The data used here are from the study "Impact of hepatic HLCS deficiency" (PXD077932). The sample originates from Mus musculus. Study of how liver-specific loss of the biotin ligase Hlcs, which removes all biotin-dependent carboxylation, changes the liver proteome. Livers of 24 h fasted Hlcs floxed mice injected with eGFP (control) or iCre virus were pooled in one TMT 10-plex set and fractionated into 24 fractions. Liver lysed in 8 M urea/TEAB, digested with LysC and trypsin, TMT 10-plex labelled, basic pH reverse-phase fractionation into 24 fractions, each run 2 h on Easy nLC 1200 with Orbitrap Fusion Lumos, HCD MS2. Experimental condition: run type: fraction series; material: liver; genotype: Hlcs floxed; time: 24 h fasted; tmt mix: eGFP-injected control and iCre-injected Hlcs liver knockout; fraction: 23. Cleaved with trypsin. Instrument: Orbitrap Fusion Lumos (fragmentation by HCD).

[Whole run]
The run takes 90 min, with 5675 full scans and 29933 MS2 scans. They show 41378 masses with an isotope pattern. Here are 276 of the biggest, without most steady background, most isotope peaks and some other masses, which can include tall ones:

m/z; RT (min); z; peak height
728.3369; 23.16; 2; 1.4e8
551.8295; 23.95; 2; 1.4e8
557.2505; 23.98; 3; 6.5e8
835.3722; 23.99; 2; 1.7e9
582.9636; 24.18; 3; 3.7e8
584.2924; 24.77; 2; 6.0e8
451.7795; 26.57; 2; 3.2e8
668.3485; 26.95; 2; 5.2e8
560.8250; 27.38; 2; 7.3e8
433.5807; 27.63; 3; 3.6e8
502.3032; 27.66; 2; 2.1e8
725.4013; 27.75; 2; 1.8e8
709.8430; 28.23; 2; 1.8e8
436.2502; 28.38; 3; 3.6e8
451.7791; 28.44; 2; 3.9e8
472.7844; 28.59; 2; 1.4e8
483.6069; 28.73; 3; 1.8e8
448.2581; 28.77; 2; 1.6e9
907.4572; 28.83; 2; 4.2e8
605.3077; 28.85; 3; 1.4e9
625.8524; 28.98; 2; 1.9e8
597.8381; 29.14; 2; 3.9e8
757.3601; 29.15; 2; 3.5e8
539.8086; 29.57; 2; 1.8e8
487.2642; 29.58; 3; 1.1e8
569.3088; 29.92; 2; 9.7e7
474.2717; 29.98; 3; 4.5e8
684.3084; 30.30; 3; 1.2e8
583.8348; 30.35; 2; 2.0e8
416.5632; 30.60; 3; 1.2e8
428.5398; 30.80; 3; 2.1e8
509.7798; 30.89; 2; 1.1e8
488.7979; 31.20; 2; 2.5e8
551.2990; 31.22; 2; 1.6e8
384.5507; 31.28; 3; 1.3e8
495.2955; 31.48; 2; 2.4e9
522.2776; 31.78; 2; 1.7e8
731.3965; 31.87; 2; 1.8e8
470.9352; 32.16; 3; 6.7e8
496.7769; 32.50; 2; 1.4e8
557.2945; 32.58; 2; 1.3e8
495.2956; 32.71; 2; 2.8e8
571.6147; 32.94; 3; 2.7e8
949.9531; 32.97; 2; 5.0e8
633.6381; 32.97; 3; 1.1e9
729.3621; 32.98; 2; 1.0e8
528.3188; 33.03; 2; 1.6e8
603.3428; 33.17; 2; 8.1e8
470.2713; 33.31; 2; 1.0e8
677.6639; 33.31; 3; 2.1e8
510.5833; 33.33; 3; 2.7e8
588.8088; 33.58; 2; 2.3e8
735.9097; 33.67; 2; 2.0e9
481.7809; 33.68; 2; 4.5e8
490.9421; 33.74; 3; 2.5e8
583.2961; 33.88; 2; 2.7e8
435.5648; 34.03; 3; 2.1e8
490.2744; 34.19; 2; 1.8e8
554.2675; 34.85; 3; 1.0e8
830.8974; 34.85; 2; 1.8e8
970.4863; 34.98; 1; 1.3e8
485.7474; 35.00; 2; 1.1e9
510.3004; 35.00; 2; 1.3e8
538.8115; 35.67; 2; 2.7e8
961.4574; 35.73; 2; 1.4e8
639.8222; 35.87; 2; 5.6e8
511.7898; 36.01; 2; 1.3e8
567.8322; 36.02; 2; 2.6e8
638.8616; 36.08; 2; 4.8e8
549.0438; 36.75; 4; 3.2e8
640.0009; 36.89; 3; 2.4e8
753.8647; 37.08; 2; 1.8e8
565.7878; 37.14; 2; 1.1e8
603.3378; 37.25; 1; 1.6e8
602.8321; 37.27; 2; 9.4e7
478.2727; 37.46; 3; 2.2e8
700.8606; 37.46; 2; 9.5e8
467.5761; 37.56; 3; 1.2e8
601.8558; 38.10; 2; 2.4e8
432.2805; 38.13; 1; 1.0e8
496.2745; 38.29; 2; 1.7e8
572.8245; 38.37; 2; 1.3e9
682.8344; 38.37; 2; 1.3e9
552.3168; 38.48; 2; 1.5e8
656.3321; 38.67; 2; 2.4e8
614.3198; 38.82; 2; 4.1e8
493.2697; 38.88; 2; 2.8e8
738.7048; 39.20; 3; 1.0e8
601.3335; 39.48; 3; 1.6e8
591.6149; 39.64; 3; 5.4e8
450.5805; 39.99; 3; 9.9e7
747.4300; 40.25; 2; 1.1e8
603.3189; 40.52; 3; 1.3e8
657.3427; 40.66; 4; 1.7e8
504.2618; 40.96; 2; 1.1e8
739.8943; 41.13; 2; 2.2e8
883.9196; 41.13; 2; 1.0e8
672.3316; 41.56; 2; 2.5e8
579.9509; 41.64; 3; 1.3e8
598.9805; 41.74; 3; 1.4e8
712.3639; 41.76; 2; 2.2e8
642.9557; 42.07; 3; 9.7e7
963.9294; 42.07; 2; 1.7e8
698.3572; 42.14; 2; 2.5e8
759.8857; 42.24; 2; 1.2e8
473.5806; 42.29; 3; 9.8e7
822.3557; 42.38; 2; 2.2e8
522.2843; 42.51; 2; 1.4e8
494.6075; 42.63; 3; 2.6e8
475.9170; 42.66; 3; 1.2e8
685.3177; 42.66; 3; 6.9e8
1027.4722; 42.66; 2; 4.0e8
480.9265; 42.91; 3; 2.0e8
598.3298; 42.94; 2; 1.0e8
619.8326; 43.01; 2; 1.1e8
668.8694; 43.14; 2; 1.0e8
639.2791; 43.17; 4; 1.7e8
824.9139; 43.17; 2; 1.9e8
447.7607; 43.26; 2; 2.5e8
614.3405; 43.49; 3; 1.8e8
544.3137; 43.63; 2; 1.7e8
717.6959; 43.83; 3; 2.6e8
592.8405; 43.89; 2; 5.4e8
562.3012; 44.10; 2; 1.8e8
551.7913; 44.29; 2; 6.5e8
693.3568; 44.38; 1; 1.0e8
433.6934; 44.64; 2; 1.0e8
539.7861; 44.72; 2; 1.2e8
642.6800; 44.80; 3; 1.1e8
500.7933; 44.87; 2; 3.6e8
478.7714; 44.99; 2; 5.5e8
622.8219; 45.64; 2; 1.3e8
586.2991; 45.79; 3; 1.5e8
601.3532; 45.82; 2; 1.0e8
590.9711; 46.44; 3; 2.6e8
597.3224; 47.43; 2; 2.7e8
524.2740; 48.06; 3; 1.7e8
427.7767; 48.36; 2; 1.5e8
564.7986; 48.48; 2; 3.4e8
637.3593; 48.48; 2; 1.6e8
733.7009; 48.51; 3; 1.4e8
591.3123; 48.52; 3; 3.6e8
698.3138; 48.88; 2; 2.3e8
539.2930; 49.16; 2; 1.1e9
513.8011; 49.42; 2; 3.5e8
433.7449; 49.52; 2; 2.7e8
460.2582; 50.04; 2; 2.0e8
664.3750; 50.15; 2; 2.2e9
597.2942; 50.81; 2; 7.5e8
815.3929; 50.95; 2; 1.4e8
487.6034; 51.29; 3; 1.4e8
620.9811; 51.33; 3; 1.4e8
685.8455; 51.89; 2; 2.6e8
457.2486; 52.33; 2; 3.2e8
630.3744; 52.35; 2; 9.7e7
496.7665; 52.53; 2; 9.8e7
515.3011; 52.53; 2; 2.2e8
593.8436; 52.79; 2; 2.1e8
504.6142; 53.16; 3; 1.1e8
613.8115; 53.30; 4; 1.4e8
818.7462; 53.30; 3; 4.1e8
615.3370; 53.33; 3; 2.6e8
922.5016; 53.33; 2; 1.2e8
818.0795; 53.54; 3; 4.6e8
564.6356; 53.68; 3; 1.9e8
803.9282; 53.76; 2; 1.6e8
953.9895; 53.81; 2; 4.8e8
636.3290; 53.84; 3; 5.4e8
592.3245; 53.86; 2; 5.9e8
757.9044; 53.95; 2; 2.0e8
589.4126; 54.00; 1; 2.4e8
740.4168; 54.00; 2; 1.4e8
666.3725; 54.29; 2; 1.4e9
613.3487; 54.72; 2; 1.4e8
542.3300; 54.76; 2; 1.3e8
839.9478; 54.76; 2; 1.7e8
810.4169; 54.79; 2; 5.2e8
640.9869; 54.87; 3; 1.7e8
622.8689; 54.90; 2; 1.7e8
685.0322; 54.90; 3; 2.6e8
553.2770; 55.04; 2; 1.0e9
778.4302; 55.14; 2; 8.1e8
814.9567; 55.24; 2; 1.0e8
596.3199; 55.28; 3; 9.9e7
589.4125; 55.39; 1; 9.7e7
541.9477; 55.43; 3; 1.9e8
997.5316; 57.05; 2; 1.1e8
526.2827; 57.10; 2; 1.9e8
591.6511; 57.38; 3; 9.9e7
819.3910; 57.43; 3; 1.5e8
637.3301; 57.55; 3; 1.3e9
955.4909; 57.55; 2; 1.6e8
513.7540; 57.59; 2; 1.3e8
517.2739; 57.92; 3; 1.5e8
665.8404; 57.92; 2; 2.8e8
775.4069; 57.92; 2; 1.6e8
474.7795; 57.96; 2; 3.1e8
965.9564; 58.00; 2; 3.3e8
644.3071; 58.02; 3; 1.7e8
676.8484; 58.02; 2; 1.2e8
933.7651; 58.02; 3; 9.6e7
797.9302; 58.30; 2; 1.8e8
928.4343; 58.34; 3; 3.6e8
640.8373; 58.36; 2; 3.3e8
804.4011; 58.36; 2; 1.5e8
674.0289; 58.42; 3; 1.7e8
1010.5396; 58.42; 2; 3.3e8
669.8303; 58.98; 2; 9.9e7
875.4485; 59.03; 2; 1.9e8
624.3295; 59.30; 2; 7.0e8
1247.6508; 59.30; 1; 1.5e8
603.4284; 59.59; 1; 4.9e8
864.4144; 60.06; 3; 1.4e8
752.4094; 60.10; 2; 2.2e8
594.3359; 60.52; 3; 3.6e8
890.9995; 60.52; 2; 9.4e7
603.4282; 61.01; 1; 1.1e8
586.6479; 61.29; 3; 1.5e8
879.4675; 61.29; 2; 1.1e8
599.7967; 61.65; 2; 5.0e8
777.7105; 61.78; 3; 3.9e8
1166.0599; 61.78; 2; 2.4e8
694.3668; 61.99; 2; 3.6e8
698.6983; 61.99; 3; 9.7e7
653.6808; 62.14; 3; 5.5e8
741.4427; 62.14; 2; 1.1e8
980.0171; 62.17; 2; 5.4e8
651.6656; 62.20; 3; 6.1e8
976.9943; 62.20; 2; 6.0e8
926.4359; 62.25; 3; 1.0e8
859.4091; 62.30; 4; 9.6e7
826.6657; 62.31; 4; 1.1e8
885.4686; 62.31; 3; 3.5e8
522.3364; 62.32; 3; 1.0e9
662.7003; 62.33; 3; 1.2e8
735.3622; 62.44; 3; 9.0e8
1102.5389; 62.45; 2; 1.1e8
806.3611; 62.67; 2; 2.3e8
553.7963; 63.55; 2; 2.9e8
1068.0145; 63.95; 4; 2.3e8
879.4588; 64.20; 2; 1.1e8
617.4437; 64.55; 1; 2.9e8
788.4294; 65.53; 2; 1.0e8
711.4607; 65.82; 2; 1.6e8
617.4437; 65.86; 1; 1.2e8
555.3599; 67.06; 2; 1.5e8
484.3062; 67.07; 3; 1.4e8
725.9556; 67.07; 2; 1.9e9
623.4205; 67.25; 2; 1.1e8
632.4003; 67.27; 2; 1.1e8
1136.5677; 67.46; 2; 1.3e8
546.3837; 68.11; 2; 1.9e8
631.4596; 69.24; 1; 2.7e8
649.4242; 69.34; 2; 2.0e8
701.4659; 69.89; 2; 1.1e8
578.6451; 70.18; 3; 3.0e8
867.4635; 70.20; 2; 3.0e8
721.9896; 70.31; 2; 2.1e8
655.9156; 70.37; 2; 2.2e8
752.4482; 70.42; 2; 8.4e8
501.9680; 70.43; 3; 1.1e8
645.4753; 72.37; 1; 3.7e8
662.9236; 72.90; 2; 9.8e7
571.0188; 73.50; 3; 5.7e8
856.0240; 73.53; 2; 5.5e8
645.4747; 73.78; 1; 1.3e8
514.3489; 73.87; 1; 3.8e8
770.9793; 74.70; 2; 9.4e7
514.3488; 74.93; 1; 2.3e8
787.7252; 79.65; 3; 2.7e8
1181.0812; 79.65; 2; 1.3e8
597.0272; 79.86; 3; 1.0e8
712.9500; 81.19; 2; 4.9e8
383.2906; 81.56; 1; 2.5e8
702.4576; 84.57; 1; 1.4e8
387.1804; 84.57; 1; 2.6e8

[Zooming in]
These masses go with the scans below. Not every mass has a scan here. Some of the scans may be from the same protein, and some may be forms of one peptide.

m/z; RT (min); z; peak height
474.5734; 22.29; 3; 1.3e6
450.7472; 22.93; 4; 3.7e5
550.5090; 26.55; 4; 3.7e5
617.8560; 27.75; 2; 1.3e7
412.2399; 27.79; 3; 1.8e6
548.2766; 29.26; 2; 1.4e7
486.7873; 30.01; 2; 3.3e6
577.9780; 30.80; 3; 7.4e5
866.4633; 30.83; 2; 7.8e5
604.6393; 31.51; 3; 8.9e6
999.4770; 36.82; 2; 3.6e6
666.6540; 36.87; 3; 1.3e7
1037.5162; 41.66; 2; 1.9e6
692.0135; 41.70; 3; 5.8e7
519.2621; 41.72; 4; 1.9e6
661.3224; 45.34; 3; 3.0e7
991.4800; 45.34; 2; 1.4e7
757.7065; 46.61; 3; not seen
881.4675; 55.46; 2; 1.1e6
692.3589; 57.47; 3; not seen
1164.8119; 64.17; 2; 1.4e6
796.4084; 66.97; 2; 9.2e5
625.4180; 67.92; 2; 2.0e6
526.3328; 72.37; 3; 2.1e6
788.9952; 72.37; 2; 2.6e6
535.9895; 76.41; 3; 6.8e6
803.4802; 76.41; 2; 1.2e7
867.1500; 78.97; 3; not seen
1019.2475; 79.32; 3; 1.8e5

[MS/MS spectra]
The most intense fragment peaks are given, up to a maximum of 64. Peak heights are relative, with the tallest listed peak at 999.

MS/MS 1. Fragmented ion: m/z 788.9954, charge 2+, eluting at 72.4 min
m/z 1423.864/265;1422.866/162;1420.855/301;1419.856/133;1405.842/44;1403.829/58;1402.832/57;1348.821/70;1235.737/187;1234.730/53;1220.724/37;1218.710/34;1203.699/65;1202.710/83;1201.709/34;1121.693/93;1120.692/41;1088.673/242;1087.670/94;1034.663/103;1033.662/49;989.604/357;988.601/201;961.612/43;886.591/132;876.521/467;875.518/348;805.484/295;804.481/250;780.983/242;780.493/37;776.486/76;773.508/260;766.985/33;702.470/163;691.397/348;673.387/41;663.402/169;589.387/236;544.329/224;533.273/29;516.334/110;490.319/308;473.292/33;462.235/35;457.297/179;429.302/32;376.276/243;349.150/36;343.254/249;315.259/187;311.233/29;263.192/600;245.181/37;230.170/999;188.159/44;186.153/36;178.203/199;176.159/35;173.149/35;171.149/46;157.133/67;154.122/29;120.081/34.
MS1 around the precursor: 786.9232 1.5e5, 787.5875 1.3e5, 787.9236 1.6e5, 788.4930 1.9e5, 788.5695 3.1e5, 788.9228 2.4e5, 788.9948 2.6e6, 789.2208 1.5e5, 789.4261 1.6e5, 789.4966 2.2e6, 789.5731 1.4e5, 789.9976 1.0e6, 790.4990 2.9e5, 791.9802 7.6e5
Assignments:
376.28 y1+ +K(+229.16)
490.32 y2+ +N
589.39 y3+ +V
702.47 y4+ +L
773.51 y5+ +A
886.59 y6+ +I
1033.66 y7+ +F
1120.69 y8+ +S
1234.73 y9+ +N
343.25 b1+ +(+229.16)-L
457.30 b2+ +N
544.33 b3+ +S
691.40 b4+ +F
804.48 b5+ +I
875.52 b6+ +A
988.60 b7+ +L
1087.67 b8+ +V
1201.71 b9+ +N
473.29 y2-NH3+
673.39 b4-H2O+
315.26 a1+
429.30 a2+
516.33 a3+
663.40 a4+
776.49 a5+
349.15 NSF internal
462.24 NSFI internal
120.08 Imm-F
230.17 intact tag
Match: (+229.16)-LNSFIALVNK(+229.16) (confidence 99%)
From: Cytochrome P450 2D26 (Cyp2d26, Q8CIM7)

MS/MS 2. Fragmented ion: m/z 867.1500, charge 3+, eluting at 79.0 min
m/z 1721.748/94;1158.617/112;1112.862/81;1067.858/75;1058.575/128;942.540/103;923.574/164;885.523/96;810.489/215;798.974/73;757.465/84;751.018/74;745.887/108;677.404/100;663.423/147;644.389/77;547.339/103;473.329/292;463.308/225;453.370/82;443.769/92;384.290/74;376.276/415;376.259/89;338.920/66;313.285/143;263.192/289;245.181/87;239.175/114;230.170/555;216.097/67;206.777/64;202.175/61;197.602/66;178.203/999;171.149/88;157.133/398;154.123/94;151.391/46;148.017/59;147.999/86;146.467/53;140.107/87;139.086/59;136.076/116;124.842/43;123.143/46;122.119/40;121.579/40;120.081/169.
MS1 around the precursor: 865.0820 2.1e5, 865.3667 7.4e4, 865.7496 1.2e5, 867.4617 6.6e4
Assignments:
376.28 y1+ +K(+229.16)
463.31 y2+ +S
663.42 y4+ +SL
810.49 y5+ +F
923.57 y6+ +I
757.47 b5+
885.52 b7+ +GA
942.54 b8+ +G
1158.62 b10+ +DT
120.08 Imm-F
230.17 intact tag
Match: (+229.16)-VVDTLGAGDTFNASVIFSLSK(+229.16) (confidence 99%)
From: Ketohexokinase (Khk, P97328)

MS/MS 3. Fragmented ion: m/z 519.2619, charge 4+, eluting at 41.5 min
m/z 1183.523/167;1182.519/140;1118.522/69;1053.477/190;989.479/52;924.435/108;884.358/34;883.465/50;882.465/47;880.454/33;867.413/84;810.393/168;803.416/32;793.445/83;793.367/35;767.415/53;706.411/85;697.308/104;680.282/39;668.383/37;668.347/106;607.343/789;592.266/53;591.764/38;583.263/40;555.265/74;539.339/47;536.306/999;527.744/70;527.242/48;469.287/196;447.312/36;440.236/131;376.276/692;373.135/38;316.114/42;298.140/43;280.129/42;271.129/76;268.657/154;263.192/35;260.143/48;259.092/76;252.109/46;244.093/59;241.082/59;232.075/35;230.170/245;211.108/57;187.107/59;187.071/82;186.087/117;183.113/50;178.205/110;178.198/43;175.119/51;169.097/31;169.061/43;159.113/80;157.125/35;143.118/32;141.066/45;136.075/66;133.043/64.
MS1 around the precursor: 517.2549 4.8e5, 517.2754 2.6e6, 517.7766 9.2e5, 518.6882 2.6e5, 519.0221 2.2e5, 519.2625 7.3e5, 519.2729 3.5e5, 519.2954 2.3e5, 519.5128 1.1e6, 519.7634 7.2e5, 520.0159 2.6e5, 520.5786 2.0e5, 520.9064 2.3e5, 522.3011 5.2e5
Assignments:
376.28 y1+ +K(+229.16)
536.31 y2+ +C(+57.02)
268.66 y2++
607.34 y3+ +A
706.41 y4+ +V
793.45 y5+ +S
186.09 b2+ +AN
583.26 b5+ +LM(+15.99)H
697.31 b6+ +N
810.39 b7+ +L
867.41 b8+ +G
924.44 b9+ +G
1053.48 b10+ +E
527.24 b10++
1182.52 b11+ +E
591.76 b11++
260.14 y2-NH3++
169.06 b2-NH3+
680.28 b6-NH3+
793.37 b7-NH3+
803.42 b8-CH4SO+
989.48 b10-CH4SO+
1118.52 b11-CH4SO+
159.11 VS-CO internal
169.10 VS-H2O internal
187.07 GE internal
187.11 VS internal
232.08 AC(+57.02) internal
241.08 EE-H2O internal
244.09 GGE internal
252.11 HN internal
259.09 EE internal
316.11 GEE internal
373.14 GGEE internal
133.04 Imm-C(cam)
230.17 intact tag
592.27 b11++ isotope
1183.52 b11+ isotope
Match: ANLM(+15.99)HNLGGEEVSVAC(+57.02)K(+229.16) (confidence 98%)
From: Alpha-2-HS-glycoprotein (Ahsg, P29699)

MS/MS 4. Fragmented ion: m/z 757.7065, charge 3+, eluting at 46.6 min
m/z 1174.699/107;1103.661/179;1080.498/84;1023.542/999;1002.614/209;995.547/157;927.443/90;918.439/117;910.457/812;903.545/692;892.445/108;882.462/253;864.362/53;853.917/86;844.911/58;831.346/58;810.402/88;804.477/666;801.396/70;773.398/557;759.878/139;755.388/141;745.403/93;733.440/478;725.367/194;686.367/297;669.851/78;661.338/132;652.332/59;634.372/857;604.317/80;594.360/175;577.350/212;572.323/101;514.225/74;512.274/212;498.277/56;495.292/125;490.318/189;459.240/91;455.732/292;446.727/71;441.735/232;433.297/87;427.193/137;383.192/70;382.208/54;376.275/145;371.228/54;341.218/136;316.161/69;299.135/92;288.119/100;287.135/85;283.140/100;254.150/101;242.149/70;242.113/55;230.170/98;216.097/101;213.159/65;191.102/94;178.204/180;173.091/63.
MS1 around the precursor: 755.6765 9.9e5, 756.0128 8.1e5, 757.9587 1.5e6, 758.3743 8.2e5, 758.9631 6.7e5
Assignments:
191.10 y2+ +TA
459.24 b2+ +(+229.16)-DN
572.32 b3+ +L
686.37 b4+ +N
773.40 b5+ +S
910.46 b6+ +H
455.73 b6++
1023.54 b7+ +L
512.27 b7++
604.32 b9++ +PS
661.34 b10++ +N
725.37 b11++ +Q
927.44 b15++
173.09 y2-H2O+
287.14 y3-H2O+
288.12 y3-NH3+
755.39 b5-H2O+
892.45 b6-H2O+
446.73 b6-H2O++
652.33 b10-H2O++
759.88 b12-H2O++
810.40 b13-H2O++
853.92 b14-H2O++
918.44 b15-H2O++
745.40 a5+
882.46 a6+
995.55 a7+
216.10 QS internal
299.14 PSN internal
427.19 PSNQ internal
514.23 PSNQS internal
230.17 intact tag
Match: (+229.16)-DNLNSHLPSNQSTSELNTA (confidence 99%)
From: Cyclin-dependent kinase 6 (Cdk6, Q64261)

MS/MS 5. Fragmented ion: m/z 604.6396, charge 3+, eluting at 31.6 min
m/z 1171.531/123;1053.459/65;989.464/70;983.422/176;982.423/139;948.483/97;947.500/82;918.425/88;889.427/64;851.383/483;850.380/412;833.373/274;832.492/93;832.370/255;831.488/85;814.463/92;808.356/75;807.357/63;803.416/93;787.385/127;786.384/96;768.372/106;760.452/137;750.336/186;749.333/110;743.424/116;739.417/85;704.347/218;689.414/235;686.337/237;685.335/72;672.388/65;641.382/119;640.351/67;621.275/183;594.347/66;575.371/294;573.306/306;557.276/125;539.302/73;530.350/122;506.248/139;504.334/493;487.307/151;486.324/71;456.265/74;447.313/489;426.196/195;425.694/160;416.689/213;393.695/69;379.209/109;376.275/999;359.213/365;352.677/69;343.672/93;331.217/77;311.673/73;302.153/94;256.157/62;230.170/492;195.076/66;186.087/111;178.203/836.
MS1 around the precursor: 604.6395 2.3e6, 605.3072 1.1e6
Assignments:
376.28 y1+ +K(+229.16)
504.33 y2+ +Q
575.37 y3+ +A
689.41 y4+ +N
760.45 y5+ +A
831.49 y6+ +A
359.21 b1+ +(+229.16)-E
506.25 b2+ +M(+15.99)
621.28 b3+ +D
749.33 b4+ +Q
850.38 b5+ +T
486.32 y2-H2O+
487.31 y2-NH3+
672.39 y4-NH3+
743.42 y5-NH3+
814.46 y6-NH3+
557.28 b3-CH4SO+
685.34 b4-CH4SO+
786.38 b5-CH4SO+
832.37 b5-H2O+
331.22 a1+
230.17 intact tag
833.37 b5-H2O+ isotope
Match: (+229.16)-EM(+15.99)DQTMAANAQK(+229.16) (confidence 99%)
From: UMP-CMP kinase (Cmpk1, Q9DBP5)

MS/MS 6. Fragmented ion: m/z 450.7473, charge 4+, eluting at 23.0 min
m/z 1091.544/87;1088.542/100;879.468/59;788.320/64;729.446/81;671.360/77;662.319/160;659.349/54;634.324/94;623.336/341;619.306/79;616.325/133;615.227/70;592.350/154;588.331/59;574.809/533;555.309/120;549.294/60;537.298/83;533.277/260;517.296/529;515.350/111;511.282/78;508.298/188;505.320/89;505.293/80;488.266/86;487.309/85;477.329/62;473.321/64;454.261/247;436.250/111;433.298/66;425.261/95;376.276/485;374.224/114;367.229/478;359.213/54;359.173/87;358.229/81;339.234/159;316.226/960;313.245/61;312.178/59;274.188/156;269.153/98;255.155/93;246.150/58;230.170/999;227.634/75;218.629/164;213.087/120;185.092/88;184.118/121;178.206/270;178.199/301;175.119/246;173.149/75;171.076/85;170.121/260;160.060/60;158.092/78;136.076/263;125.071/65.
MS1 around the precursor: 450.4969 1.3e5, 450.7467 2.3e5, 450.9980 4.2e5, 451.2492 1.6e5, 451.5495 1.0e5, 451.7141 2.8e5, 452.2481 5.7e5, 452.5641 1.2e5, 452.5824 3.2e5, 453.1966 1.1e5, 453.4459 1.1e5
Assignments:
376.28 y1+ +K(+229.16)
316.23 y3++ +VR
517.30 y7++
574.81 y8++ +D
623.34 y9++ +P
367.23 b1+ +(+229.16)-H
184.12 b1++
454.26 b2+ +S
227.63 b2++
555.31 b3+ +T
515.35 y2-NH3+
729.45 y4-NH3+
436.25 b2-H2O+
218.63 b2-H2O++
537.30 b3-H2O+
269.15 b3-H2O++
339.23 a1+
185.09 PD-CO internal
213.09 PD internal
615.23 PDSAED internal
230.17 intact tag
Match: (+229.16)-HSTPDSAEDVRK(+229.16) (confidence 99%)
From: Alpha-2-HS-glycoprotein (Ahsg, P29699)

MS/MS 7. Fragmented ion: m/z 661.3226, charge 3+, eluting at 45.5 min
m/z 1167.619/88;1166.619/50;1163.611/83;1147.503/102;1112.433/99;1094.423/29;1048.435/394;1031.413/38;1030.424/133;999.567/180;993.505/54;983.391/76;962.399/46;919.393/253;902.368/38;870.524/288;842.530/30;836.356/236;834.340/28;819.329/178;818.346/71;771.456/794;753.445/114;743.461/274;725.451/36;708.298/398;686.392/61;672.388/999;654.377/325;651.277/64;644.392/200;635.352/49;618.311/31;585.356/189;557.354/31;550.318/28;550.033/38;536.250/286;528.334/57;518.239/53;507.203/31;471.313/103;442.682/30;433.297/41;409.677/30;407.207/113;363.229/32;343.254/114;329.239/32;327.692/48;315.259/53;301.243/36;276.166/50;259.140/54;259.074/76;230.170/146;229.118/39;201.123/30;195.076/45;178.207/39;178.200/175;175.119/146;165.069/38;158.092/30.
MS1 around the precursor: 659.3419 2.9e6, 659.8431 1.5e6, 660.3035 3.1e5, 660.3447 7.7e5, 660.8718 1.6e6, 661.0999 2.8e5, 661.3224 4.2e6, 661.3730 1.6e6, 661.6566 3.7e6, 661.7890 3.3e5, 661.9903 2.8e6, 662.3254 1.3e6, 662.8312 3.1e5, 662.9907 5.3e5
Assignments:
175.12 y1+ +R
276.17 y2+ +T
407.21 y3+ +M
536.25 y4+ +E
651.28 y5+ +D
708.30 y6+ +G
836.36 y7+ +Q
983.39 y8+ +M(+15.99)
1112.43 y9+ +E
343.25 b1+ +(+229.16)-I
471.31 b2+ +Q
528.33 b3+ +G
585.36 b4+ +G
672.39 b5+ +S
771.46 b6+ +V
870.52 b7+ +V
999.57 b8+ +E
158.09 y1-NH3+
259.14 y2-NH3+
518.24 y4-H2O+
818.35 y7-H2O+
819.33 y7-NH3+
409.68 y7-H2O++
919.39 y8-CH4SO+
1048.44 y9-CH4SO+
1094.42 y9-H2O+
1147.50 y10-CH4SO+
654.38 b5-H2O+
753.45 b6-H2O+
315.26 a1+
644.39 a5+
743.46 a6+
842.53 a7+
201.12 VE-CO internal
229.12 VE internal
230.17 intact tag
Match: (+229.16)-IQGGSVVEM(+15.99)QGDEMTR (confidence 99%)
From: Isocitrate dehydrogenase [NADP] cytoplasmic (Idh1, O88844)

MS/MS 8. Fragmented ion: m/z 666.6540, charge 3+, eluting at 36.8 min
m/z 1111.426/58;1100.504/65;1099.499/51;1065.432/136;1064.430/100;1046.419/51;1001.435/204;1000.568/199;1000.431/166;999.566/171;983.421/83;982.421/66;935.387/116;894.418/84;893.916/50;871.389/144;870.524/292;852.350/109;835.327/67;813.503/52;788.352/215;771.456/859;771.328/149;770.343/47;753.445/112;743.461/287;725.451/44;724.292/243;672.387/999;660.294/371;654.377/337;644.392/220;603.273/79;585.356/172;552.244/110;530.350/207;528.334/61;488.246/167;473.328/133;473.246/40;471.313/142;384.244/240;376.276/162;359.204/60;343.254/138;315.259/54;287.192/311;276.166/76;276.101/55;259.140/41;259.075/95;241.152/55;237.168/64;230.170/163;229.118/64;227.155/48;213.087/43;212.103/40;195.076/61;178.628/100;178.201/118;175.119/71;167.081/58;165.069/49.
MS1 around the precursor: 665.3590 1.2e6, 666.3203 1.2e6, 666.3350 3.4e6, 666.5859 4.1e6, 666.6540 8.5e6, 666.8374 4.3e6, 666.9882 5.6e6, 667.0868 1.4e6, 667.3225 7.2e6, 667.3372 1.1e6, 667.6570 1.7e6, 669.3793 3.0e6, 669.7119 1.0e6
Relative to scan 7, this peptide measures about 15.99 Da heavier. Recurring here: that scan's b3+, b4+, b5+, b6+, b7+, b8+, y1+ and y2+. Moved by the same mass: that scan's y4+ to 552.24, y6+ to 724.29, y7+ to 852.35.
Assignments:
175.12 y1+ +R
276.17 y2+ +T
212.10 y3++ +M(+15.99)
552.24 y4+ +E
724.29 y6+ +GD
852.35 y7+ +Q
343.25 b1+ +(+229.16)-I
471.31 b2+ +Q
528.33 b3+ +G
585.36 b4+ +G
672.39 b5+ +S
771.46 b6+ +V
870.52 b7+ +V
999.57 b8+ +E
259.14 y2-NH3+
359.20 y3-CH4SO+
488.25 y4-CH4SO+
603.27 y5-CH4SO+
660.29 y6-CH4SO+
788.35 y7-CH4SO+
835.33 y7-NH3+
935.39 y8-CH4SO+
1064.43 y9-CH4SO+
654.38 b5-H2O+
753.45 b6-H2O+
315.26 a1+
644.39 a5+
743.46 a6+
229.12 VE internal
276.10 M(+15.99)Q internal
230.17 intact tag
1000.57 b8+ isotope
Match: (+229.16)-IQGGSVVEM(+15.99)QGDEM(+15.99)TR (confidence 99%)
From: Isocitrate dehydrogenase [NADP] cytoplasmic (Idh1, O88844)

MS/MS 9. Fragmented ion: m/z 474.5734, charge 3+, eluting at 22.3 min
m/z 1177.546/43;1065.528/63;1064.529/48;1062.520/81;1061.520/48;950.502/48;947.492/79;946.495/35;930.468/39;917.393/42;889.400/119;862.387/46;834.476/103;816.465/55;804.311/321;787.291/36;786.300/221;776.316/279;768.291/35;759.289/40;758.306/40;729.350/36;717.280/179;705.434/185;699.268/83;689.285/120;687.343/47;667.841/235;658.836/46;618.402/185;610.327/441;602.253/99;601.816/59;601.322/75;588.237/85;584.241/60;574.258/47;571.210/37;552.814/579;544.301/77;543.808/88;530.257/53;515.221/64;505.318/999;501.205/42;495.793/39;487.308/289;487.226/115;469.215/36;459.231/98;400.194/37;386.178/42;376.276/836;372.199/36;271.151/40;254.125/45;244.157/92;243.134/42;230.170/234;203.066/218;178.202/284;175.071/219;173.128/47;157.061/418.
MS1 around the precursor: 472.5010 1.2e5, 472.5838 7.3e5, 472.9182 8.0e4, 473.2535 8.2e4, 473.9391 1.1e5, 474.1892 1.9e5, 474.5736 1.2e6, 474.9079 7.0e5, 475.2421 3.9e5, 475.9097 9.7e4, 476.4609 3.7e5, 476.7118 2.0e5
Assignments:
376.28 y1+ +K(+229.16)
505.32 y2+ +E
618.40 y3+ +L
705.43 y4+ +S
834.48 y5+ +E
495.79 y6++ +R
552.81 y7++ +N
610.33 y8++ +D
667.84 y9++ +D
203.07 b2+ +SD
588.24 b5+ +DNR
717.28 b6+ +E
804.31 b7+ +S
917.39 b8+ +L
487.31 y2-H2O+
244.16 y2-H2O++
816.47 y5-H2O+
543.81 y7-H2O++
544.30 y7-NH3++
601.32 y8-H2O++
601.82 y8-NH3++
658.84 y9-H2O++
571.21 b5-NH3+
699.27 b6-H2O+
786.30 b7-H2O+
787.29 b7-NH3+
175.07 a2+
689.29 a6+
776.32 a7+
889.40 a8+
243.13 LE internal
271.15 NR internal
386.18 DNR internal
400.19 NRE internal
487.23 NRES internal
501.21 DDNR internal
515.22 DNRE internal
230.17 intact tag
Match: SDDNRESLEK(+229.16) (confidence 99%)
From: UMP-CMP kinase (Cmpk1, Q9DBP5)

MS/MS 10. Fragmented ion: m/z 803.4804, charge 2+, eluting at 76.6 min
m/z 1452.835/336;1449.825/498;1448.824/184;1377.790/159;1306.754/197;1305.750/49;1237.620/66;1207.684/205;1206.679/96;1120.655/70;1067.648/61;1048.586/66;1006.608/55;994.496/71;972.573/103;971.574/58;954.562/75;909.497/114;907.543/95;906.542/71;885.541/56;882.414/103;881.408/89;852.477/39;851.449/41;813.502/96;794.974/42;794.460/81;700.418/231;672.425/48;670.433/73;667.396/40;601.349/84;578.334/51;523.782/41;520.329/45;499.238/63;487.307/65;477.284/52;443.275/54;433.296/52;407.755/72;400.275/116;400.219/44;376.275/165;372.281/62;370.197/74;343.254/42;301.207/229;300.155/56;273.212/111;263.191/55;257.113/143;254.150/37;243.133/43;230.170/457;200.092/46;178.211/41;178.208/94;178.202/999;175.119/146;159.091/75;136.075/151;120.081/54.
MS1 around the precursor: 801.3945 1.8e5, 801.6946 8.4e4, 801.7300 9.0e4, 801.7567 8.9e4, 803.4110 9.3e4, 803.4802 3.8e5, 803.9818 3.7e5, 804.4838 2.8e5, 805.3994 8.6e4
Assignments:
175.12 y1+ +R
906.54 y8+
1206.68 y11+ +SNV
1305.75 y12+ +V
301.21 b1+ +(+229.16)-A
400.28 b2+ +V
487.31 b3+ +S
601.35 b4+ +N
700.42 b5+ +V
813.50 b6+ +I
971.57 b8+ +AS
273.21 a1+
372.28 a2+
672.43 a5+
400.22 VSNV internal
136.08 Imm-Y
230.17 intact tag
Match: (+229.16)-AVSNVIASLIYAR (confidence 99%)
From: Cytochrome P450 2D26 (Cyp2d26, Q8CIM7)

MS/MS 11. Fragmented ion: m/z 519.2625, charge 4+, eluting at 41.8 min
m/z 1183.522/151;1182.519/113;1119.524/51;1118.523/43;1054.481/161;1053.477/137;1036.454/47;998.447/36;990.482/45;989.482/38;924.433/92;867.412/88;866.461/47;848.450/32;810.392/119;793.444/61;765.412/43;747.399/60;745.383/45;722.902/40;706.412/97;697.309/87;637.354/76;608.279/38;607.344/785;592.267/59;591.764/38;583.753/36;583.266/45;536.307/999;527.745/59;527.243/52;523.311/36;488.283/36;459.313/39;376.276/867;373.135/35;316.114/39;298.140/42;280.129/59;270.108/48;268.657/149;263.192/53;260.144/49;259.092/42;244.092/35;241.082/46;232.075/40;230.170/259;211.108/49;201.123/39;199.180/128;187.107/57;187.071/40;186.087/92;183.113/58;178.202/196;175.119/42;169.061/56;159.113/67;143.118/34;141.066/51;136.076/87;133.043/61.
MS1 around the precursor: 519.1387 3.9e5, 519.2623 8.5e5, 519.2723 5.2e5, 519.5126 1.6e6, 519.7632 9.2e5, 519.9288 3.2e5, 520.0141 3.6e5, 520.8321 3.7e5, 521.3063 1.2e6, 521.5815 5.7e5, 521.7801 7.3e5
The same precursor as scan 3 and at about the same time. Shared peaks include scan 3's b11+, b11++, y1+, y2+, y2++, y3+, y4+ and y5+.
Assignments:
376.28 y1+ +K(+229.16)
536.31 y2+ +C(+57.02)
268.66 y2++
607.34 y3+ +A
706.41 y4+ +V
793.44 y5+ +S
186.09 b2+ +AN
583.27 b5+ +LM(+15.99)H
697.31 b6+ +N
810.39 b7+ +L
867.41 b8+ +G
924.43 b9+ +G
1053.48 b10+ +E
527.24 b10++
1182.52 b11+ +E
591.76 b11++
260.14 y2-NH3++
169.06 b2-NH3+
989.48 b10-CH4SO+
1036.45 b10-NH3+
1118.52 b11-CH4SO+
159.11 VS-CO internal
187.07 GE internal
187.11 VS internal
232.08 AC(+57.02) internal
241.08 EE-H2O internal
244.09 GGE internal
259.09 EE internal
316.11 GEE internal
373.14 GGEE internal
133.04 Imm-C(cam)
230.17 intact tag
527.75 b10++ isotope
990.48 b10-CH4SO+ isotope
1054.48 b10+ isotope
1119.52 b11-CH4SO+ isotope
1183.52 b11+ isotope
Match: ANLM(+15.99)HNLGGEEVSVAC(+57.02)K(+229.16) (confidence 98%)
From: Alpha-2-HS-glycoprotein (Ahsg, P29699)

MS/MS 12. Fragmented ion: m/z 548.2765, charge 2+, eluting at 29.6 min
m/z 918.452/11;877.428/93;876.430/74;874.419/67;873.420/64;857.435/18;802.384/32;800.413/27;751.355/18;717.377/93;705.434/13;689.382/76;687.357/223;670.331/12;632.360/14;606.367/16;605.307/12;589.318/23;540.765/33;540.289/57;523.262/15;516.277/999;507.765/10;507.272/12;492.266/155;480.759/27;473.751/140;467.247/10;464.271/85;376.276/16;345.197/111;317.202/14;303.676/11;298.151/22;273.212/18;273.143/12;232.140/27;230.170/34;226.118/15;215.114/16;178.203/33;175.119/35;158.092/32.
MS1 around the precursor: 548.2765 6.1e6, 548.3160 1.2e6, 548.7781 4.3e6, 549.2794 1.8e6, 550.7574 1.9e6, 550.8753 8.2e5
Assignments:
175.12 y1+ +R
232.14 y2+ +G
751.36 y6+
345.20 b1+ +(+229.16)-D
492.27 b2+ +F
589.32 b3+ +P
717.38 b4+ +Q
158.09 y1-NH3+
215.11 y2-NH3+
540.29 y5-CH4SO+
687.36 y6-CH4SO+
800.41 b5-CH4SO+
857.44 b6-CH4SO+
317.20 a1+
464.27 a2+
689.38 a4+
516.28 precursor-CH4SO++
230.17 intact tag
Match: (+229.16)-DFPQM(+15.99)GR (confidence 99%)
From: Eukaryotic peptide chain release factor GTP-binding subunit ERF3A (Gspt1, Q8R050) (or a close relative)

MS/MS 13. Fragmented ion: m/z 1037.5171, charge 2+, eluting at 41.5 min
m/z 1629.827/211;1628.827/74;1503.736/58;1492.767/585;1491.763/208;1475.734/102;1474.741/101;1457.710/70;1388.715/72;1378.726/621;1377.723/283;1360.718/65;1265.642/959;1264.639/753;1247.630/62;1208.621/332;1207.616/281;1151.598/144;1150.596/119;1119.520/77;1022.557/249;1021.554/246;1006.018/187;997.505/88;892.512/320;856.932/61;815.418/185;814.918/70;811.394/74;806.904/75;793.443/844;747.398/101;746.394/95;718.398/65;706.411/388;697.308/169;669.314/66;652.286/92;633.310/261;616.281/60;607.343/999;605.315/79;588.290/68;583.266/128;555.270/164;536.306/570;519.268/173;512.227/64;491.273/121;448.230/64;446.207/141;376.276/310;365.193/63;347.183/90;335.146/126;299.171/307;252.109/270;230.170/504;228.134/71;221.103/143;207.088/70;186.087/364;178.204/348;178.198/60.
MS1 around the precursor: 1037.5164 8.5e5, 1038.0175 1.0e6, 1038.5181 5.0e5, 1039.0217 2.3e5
Same neutral mass as scan 3, in a different charge state and at about the same time. The peaks in common include scan 3's b2+, b5+, b6+, y1+, y2+, y3+, y4+ and y5+.
Assignments:
376.28 y1+ +K(+229.16)
536.31 y2+ +C(+57.02)
607.34 y3+ +A
706.41 y4+ +V
793.44 y5+ +S
892.51 y6+ +V
1021.55 y7+ +E
1150.60 y8+ +E
1207.62 y9+ +G
1264.64 y10+ +G
1377.72 y11+ +L
1491.76 y12+ +N
746.39 y12++
1628.83 y13+ +H
814.92 y13++
186.09 b2+ +AN
299.17 b3+ +L
446.21 b4+ +M(+15.99)
583.27 b5+ +H
697.31 b6+ +N
1474.74 y12-NH3+
519.27 b5-CH4SO+
633.31 b6-CH4SO+
555.27 a5+
669.31 a6+
228.13 NL internal
252.11 HN internal
365.19 HNL internal
512.23 NLM(+15.99)H internal
230.17 intact tag
1022.56 y7+ isotope
1151.60 y8+ isotope
1208.62 y9+ isotope
1265.64 y10+ isotope
1475.73 y12-NH3+ isotope
Match: ANLM(+15.99)HNLGGEEVSVAC(+57.02)K(+229.16) (confidence 99%)
From: Alpha-2-HS-glycoprotein (Ahsg, P29699)

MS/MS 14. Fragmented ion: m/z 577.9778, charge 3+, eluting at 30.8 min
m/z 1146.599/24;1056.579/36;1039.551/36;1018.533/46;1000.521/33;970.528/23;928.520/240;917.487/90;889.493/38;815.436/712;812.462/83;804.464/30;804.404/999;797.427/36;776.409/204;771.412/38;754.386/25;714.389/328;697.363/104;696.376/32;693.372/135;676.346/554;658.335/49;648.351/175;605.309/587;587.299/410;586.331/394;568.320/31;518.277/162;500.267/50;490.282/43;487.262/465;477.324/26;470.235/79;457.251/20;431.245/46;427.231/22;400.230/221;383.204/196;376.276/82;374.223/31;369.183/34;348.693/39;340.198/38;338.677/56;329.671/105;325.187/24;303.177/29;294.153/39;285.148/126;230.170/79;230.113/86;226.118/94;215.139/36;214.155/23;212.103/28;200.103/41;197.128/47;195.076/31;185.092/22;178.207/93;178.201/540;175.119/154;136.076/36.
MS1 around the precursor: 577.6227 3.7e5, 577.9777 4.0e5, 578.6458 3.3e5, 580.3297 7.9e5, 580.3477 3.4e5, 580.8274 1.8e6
Assignments:
175.12 y1+ +R
303.18 y2+ +Q
400.23 y3+ +P
487.26 y4+ +S
586.33 y5+ +V
714.39 y6+ +Q
815.44 y7+ +T
928.52 y8+ +I
1056.58 y9+ +Q
374.22 b2+ +(+229.16)-GS
431.25 b3+ +G
518.28 b4+ +S
605.31 b5+ +S
676.35 b6+ +A
804.40 b7+ +Q
917.49 b8+ +I
1018.53 b9+ +T
1146.60 b10+ +Q
383.20 y3-NH3+
470.24 y4-NH3+
568.32 y5-H2O+
696.38 y6-H2O+
697.36 y6-NH3+
348.69 y6-H2O++
797.43 y7-H2O+
1039.55 y9-NH3+
500.27 b4-H2O+
587.30 b5-H2O+
658.34 b6-H2O+
1000.52 b9-H2O+
490.28 a4+
648.35 a6+
776.41 a7+
889.49 a8+
185.09 SP internal
197.13 IT-H2O internal
200.10 AQ internal
212.10 TQ-H2O internal
215.14 IT internal
226.12 PQ internal
230.11 TQ internal
230.17 intact tag
Match: (+229.16)-GSGSSAQITQVSPQR (confidence 99%)
From: Integrin beta-3 (Itgb3, O54890)

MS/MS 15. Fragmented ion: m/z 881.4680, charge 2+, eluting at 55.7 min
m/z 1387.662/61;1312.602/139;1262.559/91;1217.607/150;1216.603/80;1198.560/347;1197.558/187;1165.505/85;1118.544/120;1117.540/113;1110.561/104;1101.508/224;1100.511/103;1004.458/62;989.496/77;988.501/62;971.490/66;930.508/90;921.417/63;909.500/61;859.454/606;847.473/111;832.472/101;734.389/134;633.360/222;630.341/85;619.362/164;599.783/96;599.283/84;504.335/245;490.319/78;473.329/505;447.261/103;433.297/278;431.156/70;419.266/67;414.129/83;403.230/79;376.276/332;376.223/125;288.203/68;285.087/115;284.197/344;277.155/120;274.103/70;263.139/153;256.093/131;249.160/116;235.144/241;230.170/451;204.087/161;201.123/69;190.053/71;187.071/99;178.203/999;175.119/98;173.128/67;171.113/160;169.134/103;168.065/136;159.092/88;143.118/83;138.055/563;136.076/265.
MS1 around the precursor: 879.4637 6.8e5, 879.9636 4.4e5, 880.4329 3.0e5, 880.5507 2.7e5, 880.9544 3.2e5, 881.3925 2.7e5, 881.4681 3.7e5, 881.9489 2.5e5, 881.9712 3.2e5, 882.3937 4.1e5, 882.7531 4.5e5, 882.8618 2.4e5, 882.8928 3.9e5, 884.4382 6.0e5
Assignments:
376.28 y1+ +K(+229.16)
473.33 y2+ +P
633.36 y3+ +C(+57.02)
859.45 y5+ +PE
988.50 y6+ +E
1117.54 y7+ +E
1216.60 y8+ +V
171.11 b2+ +AV
284.20 b3+ +L
447.26 b4+ +Y
1100.51 y7-NH3+
143.12 a2+
419.27 a4+
376.22 VLY internal
136.08 Imm-Y
230.17 intact tag
989.50 y6+ isotope
1118.54 y7+ isotope
Match: AVLYVVEEPEC(+57.02)PK(+229.16) (confidence 99%)
From: Integrin beta-3 (Itgb3, O54890)

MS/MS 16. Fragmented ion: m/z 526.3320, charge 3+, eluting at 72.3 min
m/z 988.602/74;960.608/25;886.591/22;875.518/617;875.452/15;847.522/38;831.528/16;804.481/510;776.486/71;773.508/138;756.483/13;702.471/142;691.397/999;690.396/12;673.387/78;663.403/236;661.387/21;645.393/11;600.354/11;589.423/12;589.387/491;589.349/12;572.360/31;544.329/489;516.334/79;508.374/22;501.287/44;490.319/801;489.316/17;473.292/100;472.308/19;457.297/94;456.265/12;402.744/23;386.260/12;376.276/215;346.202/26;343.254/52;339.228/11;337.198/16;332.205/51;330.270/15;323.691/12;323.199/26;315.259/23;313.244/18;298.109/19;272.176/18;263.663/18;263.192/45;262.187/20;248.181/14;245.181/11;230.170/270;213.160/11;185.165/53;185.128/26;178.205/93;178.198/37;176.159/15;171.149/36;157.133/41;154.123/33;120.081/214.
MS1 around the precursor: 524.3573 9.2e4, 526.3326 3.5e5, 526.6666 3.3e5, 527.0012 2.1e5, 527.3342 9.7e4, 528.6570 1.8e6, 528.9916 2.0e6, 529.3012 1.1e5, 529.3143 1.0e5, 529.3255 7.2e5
Same neutral mass as scan 1, at another charge and at about the same time. Recurring here: that scan's b6+, b7+, y1+, y2+, y3+, y4+, y5+ and y6+.
Assignments:
376.28 y1+ +K(+229.16)
490.32 y2+ +N
589.39 y3+ +V
702.47 y4+ +L
773.51 y5+ +A
886.59 y6+ +I
343.25 b1+ +(+229.16)-L
457.30 b2+ +N
544.33 b3+ +S
691.40 b4+ +F
804.48 b5+ +I
875.52 b6+ +A
988.60 b7+ +L
472.31 y2-H2O+
473.29 y2-NH3+
572.36 y3-NH3+
756.48 y5-NH3+
673.39 b4-H2O+
315.26 a1+
516.33 a3+
663.40 a4+
776.49 a5+
847.52 a6+
960.61 a7+
157.13 IA-CO internal
185.13 IA internal
185.17 LV-CO internal
213.16 LV internal
120.08 Imm-F
230.17 intact tag
Match: (+229.16)-LNSFIALVNK(+229.16) (confidence 99%)
From: Cytochrome P450 2D26 (Cyp2d26, Q8CIM7)

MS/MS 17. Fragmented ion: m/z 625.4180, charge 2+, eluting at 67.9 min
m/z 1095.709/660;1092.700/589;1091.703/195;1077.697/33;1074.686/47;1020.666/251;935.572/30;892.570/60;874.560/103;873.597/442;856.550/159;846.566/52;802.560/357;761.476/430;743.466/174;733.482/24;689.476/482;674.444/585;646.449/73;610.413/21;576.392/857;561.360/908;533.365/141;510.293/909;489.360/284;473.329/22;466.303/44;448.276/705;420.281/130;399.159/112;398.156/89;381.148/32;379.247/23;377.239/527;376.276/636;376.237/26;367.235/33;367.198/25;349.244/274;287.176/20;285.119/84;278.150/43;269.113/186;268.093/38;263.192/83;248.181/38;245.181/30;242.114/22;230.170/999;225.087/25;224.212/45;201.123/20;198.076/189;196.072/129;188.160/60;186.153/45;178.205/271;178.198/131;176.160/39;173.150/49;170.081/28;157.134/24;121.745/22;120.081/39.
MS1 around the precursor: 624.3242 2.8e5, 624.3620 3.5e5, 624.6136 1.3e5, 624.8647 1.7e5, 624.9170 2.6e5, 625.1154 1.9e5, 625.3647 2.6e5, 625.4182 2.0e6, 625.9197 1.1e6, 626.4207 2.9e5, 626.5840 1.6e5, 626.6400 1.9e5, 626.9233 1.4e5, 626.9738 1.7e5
Assignments:
376.28 y1+ +K(+229.16)
489.36 y2+ +I
576.39 y3+ +S
689.48 y4+ +I
802.56 y5+ +L
873.60 y6+ +A
377.24 b1+ +(+229.16)-F
448.28 b2+ +A
561.36 b3+ +L
674.44 b4+ +I
761.48 b5+ +S
874.56 b6+ +I
743.47 b5-H2O+
856.55 b6-H2O+
349.24 a1+
420.28 a2+
533.37 a3+
646.45 a4+
733.48 a5+
846.57 a6+
201.12 IS internal
120.08 Imm-F
230.17 intact tag
Match: (+229.16)-FALISIK(+229.16) (confidence 99%)
From: Cytochrome P450 3A25 (Cyp3a25, O09158)

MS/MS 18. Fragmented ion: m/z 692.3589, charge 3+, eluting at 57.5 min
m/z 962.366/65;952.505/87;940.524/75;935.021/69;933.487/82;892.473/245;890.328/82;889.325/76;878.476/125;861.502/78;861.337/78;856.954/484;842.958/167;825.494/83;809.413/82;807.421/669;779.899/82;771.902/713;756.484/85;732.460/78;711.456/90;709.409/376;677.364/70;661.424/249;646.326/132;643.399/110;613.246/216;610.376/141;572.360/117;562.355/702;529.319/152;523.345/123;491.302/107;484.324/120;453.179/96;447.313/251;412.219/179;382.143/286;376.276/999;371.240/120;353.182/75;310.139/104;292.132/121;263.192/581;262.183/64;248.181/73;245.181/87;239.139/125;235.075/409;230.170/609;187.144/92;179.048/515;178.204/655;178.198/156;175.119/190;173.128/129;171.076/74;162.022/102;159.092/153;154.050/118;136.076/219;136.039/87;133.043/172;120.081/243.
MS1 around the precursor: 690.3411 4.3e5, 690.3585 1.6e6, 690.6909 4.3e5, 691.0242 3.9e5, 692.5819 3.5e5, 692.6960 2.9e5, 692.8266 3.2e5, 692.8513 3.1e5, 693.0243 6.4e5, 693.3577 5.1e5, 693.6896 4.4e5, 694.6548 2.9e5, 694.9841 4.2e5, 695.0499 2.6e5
Assignments:
179.05 y1+ +C(+57.02)
292.13 y2+ +L
572.36 b4+
643.40 b5+ +A
756.48 b6+ +L
771.90 b12++
807.42 b13++ +A
856.95 b14++ +V
892.47 b15++ +A
133.04 Imm-C(cam)
230.17 intact tag
Match: (+229.16)-TAAVALQEEREDAVALC(+57.02) (confidence 99%)
From: Isobutyryl-CoA dehydrogenase, mitochondrial (Acad8, Q9D7B6)

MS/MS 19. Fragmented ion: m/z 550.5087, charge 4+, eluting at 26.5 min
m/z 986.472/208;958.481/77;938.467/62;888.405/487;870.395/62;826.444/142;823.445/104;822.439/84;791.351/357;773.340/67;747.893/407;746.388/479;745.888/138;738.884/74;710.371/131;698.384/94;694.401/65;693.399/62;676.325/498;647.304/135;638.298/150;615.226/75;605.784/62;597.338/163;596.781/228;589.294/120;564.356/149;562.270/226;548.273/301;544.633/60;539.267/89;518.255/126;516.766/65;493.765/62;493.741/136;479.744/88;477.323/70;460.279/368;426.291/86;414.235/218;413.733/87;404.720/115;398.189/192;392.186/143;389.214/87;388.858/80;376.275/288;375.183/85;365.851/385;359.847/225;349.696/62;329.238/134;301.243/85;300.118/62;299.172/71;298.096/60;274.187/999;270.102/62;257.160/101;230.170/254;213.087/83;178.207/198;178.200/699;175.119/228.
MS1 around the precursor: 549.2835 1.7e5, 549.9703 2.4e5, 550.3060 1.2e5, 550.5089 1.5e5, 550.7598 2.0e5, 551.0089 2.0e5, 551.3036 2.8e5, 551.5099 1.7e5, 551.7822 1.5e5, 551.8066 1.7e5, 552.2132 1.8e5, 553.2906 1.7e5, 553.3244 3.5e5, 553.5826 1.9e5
Assignments:
175.12 y1+ +R
274.19 y2+ +V
389.21 y3+ +D
518.26 y4+ +E
589.29 y5+ +A
676.33 y6+ +S
791.35 y7+ +D
888.41 y8+ +P
329.24 b1+ +(+229.16)-V
460.28 b2+ +M
597.34 b3+ +H
299.17 b3++
698.38 b4+ +T
349.70 b4++
826.44 b5+ +Q
986.47 b6+ +C(+57.02)
493.74 b6++
562.27 b7++ +H
375.18 b7+++
605.78 b8++ +S
257.16 y2-NH3+
773.34 y7-H2O+
870.40 y8-H2O+
404.72 b5-H2O++
596.78 b8-H2O++
647.30 b9-H2O++
301.24 a1+
958.48 a6+
213.09 PD internal
270.10 C(+57.02)H-CO internal
298.10 C(+57.02)H internal
300.12 PDS internal
615.23 PDSAED internal
230.17 intact tag
Match: (+229.16)-VMHTQC(+57.02)HSTPDSAEDVR (confidence 99%)
From: Alpha-2-HS-glycoprotein (Ahsg, P29699)

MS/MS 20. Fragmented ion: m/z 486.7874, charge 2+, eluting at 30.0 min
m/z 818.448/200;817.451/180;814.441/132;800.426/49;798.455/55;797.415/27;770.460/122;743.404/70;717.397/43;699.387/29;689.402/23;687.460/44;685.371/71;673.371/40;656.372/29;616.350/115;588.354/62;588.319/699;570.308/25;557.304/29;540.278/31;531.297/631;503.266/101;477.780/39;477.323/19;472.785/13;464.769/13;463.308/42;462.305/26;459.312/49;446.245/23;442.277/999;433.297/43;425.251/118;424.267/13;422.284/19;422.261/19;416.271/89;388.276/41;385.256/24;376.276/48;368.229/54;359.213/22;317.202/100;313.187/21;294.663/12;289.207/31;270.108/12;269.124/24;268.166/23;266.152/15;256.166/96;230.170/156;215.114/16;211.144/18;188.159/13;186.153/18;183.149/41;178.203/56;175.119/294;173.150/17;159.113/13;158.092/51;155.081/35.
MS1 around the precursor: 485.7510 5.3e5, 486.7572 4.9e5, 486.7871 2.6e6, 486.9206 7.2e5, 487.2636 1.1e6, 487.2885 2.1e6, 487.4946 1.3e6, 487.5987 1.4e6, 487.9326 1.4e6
Assignments:
175.12 y1+ +R
385.26 y3+ +PI
442.28 y4+ +G
557.30 y5+ +D
656.37 y6+ +V
317.20 b1+ +(+229.16)-S
416.27 b2+ +V
531.30 b3+ +D
588.32 b4+ +G
685.37 b5+ +P
798.46 b6+ +I
158.09 y1-NH3+
368.23 y3-NH3+
424.27 y4-H2O+
425.25 y4-NH3+
540.28 y5-NH3+
570.31 b4-H2O+
289.21 a1+
388.28 a2+
770.46 a6+
477.78 precursor-H2O++
155.08 GP internal
183.15 PI-CO internal
211.14 PI internal
268.17 GPI internal
270.11 DGP internal
230.17 intact tag
Match: (+229.16)-SVDGPIR (confidence 99%)
From: Eukaryotic peptide chain release factor GTP-binding subunit ERF3A (Gspt1, Q8R050)

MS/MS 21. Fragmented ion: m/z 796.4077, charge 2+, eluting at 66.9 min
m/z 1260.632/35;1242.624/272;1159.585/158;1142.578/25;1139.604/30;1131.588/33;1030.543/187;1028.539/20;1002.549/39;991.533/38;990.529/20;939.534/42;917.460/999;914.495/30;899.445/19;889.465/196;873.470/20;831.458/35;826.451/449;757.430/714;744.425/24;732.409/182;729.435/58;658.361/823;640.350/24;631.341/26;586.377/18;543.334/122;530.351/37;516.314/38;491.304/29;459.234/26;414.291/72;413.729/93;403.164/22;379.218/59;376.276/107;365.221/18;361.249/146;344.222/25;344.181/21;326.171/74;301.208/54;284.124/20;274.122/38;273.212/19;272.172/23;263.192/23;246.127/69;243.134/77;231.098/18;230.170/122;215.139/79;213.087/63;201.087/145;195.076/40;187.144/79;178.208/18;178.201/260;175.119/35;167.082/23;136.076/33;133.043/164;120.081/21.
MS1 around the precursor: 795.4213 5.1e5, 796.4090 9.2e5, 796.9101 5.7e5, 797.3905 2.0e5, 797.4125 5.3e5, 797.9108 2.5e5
Assignments:
301.21 b1+ +(+229.16)-A
414.29 b2+ +L
543.33 b3+ +E
658.36 b4+ +D
757.43 b5+ +V
917.46 b6+ +C(+57.02)
1030.54 b7+ +I
1159.59 b8+ +E
1260.63 b9+ +T
201.09 y2-H2O+
640.35 b4-H2O+
899.45 b6-H2O+
1242.62 b9-H2O+
273.21 a1+
729.44 a5+
889.47 a6+
1002.55 a7+
1131.59 a8+
187.14 TI-CO internal
213.09 ET-H2O internal
215.14 TI internal
231.10 ET internal
243.13 LE internal
246.13 C(+57.02)I-CO internal
274.12 C(+57.02)I internal
326.17 IET-H2O internal
344.18 IET internal
403.16 C(+57.02)IE internal
133.04 Imm-C(cam)
230.17 intact tag
Match: (+229.16)-ALEDVC(+57.02)IETIEA (confidence 99%)
From: Isocitrate dehydrogenase [NADP] cytoplasmic (Idh1, O88844)

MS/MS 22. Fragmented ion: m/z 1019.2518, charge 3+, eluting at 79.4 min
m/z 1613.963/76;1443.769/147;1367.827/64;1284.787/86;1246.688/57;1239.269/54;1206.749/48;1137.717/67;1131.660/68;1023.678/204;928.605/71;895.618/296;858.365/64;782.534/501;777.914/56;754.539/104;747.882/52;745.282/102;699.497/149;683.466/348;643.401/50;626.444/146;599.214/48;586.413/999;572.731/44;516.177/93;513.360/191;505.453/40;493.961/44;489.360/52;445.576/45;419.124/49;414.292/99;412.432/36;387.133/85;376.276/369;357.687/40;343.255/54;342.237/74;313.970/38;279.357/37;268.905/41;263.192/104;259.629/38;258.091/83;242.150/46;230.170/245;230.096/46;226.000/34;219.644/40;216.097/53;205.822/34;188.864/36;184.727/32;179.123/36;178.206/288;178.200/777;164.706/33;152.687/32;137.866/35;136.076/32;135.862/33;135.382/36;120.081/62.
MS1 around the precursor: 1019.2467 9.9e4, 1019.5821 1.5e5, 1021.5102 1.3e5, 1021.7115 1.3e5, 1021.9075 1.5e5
Assignments:
376.28 y1+ +K(+229.16)
489.36 y2+ +L
586.41 y3+ +P
699.50 y4+ +I
928.61 y6+ +TQ
1443.77 y10+
343.26 b1+ +(+229.16)-L
414.29 b2+ +A
513.36 b3+ +V
626.44 b4+ +I
683.47 b5+ +G
782.53 b6+ +V
895.62 b7+ +L
1023.68 b8+ +Q
1137.72 b9+ +N
1284.79 b10+ +F
1367.83 b11-H2O+
754.54 a6+
230.10 PC(+57.02)-CO internal
242.15 LQ internal
258.09 PC(+57.02) internal
387.13 PC(+57.02)E internal
419.12 C(+57.02)EE internal
516.18 PC(+57.02)EE internal
745.28 PC(+57.02)EETQ internal
120.08 Imm-F
230.17 intact tag
Match: (+229.16)-LAVIGVLQNFTVQPC(+57.02)EETQIPLK(+229.16) (confidence 99%)
From: Cytochrome P450 3A25 (Cyp3a25, O09158)

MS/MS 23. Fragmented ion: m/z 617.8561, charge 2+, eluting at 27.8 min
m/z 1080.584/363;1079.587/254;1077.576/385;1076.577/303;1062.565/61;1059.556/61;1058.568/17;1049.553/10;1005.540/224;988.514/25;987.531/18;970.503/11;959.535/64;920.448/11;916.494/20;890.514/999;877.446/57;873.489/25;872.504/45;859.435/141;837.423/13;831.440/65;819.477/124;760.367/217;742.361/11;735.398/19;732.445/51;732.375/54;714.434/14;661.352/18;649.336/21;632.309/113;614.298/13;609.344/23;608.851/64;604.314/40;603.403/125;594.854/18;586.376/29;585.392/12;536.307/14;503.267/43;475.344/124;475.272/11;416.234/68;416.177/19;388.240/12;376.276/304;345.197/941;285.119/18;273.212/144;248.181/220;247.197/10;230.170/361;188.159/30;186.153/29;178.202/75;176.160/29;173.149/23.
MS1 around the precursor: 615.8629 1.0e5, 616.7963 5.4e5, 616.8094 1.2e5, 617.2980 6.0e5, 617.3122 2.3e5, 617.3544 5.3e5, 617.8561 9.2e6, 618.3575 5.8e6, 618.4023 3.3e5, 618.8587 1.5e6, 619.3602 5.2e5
Assignments:
376.28 y1+ +K(+229.16)
475.34 y2+ +V
603.40 y3+ +Q
732.45 y4+ +E
819.48 y5+ +S
890.51 y6+ +A
345.20 b1+ +(+229.16)-N(+0.98)
416.23 b2+ +A
503.27 b3+ +S
632.31 b4+ +E
760.37 b5+ +Q
859.44 b6+ +V
585.39 y3-H2O+
586.38 y3-NH3+
714.43 y4-H2O+
872.50 y6-H2O+
873.49 y6-NH3+
614.30 b4-H2O+
742.36 b5-H2O+
388.24 a2+
475.27 a3+
604.31 a4+
732.38 a5+
831.44 a6+
608.85 precursor-H2O++
609.34 precursor-NH3++
416.18 ASEQ internal
230.17 intact tag
Match: (+229.16)-N(+0.98)ASEQVK(+229.16) (confidence 99%)
From: Ketohexokinase (Khk, P97328)

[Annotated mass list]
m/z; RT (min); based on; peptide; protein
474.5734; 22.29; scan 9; SDDNRESLEK(+229.16); Cmpk1
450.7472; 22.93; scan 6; (+229.16)-HSTPDSAEDVRK(+229.16); Ahsg
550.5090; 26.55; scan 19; (+229.16)-VMHTQC(+57.02)HSTPDSAEDVR; Ahsg
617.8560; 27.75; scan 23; (+229.16)-N(+0.98)ASEQVK(+229.16); Khk
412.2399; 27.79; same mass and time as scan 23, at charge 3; (+229.16)-N(+0.98)ASEQVK(+229.16); Khk
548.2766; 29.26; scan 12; (+229.16)-DFPQM(+15.99)GR; Gspt1 (or a close relative)
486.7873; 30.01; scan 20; (+229.16)-SVDGPIR; Gspt1
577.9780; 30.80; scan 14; (+229.16)-GSGSSAQITQVSPQR; Itgb3
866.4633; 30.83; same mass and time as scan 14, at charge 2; (+229.16)-GSGSSAQITQVSPQR; Itgb3
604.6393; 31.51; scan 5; (+229.16)-EM(+15.99)DQTMAANAQK(+229.16); Cmpk1
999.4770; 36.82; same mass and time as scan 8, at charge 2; (+229.16)-IQGGSVVEM(+15.99)QGDEM(+15.99)TR; Idh1
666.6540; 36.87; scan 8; (+229.16)-IQGGSVVEM(+15.99)QGDEM(+15.99)TR; Idh1
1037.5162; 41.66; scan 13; ANLM(+15.99)HNLGGEEVSVAC(+57.02)K(+229.16); Ahsg
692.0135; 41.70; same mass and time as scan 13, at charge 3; ANLM(+15.99)HNLGGEEVSVAC(+57.02)K(+229.16); Ahsg
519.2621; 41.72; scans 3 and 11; ANLM(+15.99)HNLGGEEVSVAC(+57.02)K(+229.16); Ahsg
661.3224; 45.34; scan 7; (+229.16)-IQGGSVVEM(+15.99)QGDEMTR; Idh1
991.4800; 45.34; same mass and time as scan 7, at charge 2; (+229.16)-IQGGSVVEM(+15.99)QGDEMTR; Idh1
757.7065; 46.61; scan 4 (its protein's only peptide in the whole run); (+229.16)-DNLNSHLPSNQSTSELNTA; Cdk6 (rests on one peptide)
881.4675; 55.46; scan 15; AVLYVVEEPEC(+57.02)PK(+229.16); Itgb3
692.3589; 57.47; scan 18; (+229.16)-TAAVALQEEREDAVALC(+57.02); Acad8
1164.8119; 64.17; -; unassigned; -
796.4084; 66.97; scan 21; (+229.16)-ALEDVC(+57.02)IETIEA; Idh1
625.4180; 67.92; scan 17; (+229.16)-FALISIK(+229.16); Cyp3a25
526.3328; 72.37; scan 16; (+229.16)-LNSFIALVNK(+229.16); Cyp2d26
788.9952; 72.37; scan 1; (+229.16)-LNSFIALVNK(+229.16); Cyp2d26
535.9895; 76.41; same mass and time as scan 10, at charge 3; (+229.16)-AVSNVIASLIYAR; Cyp2d26
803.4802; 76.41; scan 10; (+229.16)-AVSNVIASLIYAR; Cyp2d26
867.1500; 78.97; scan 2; (+229.16)-VVDTLGAGDTFNASVIFSLSK(+229.16); Khk
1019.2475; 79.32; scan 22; (+229.16)-LAVIGVLQNFTVQPC(+57.02)EETQIPLK(+229.16); Cyp3a25

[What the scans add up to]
- Scans 1, 10 and 16: 2 peptides of Cytochrome P450 2D26 (Cyp2d26, Q8CIM7). These scans cover residues 184-196 and 247-256 of its 500 residues.
- Scans 2 and 23: 2 peptides of Ketohexokinase (Khk, P97328). These scans cover residues 142-148 and 250-270 of its 298 residues.
- Scans 3, 6, 11, 13 and 19: 3 peptides of Alpha-2-HS-glycoprotein (Ahsg, P29699). These scans cover residues 127-144 and 232-248 of its 345 residues.
- Scans 5 and 9: 2 peptides of UMP-CMP kinase (Cmpk1, Q9DBP5). These scans cover residues 75-86 and 141-150 of its 196 residues.
- Scans 7, 8 and 21: 2 peptides of Isocitrate dehydrogenase [NADP] cytoplasmic (Idh1, O88844). These scans cover residues 5-20 and 358-369 of its 414 residues.
- Scans 12 and 20: 2 peptides of Eukaryotic peptide chain release factor GTP-binding subunit ERF3A (Gspt1, Q8R050). These scans cover residues 434-440 and 607-613 of its 636 residues. 1 of the peptides could also come from a close relative.
- Scans 14 and 15: 2 peptides of Integrin beta-3 (Itgb3, O54890). These scans cover residues 98-112 and 702-714 of its 787 residues.
- Scans 17 and 22: 2 peptides of Cytochrome P450 3A25 (Cyp3a25, O09158). These scans cover residues 447-476 of its 503 residues.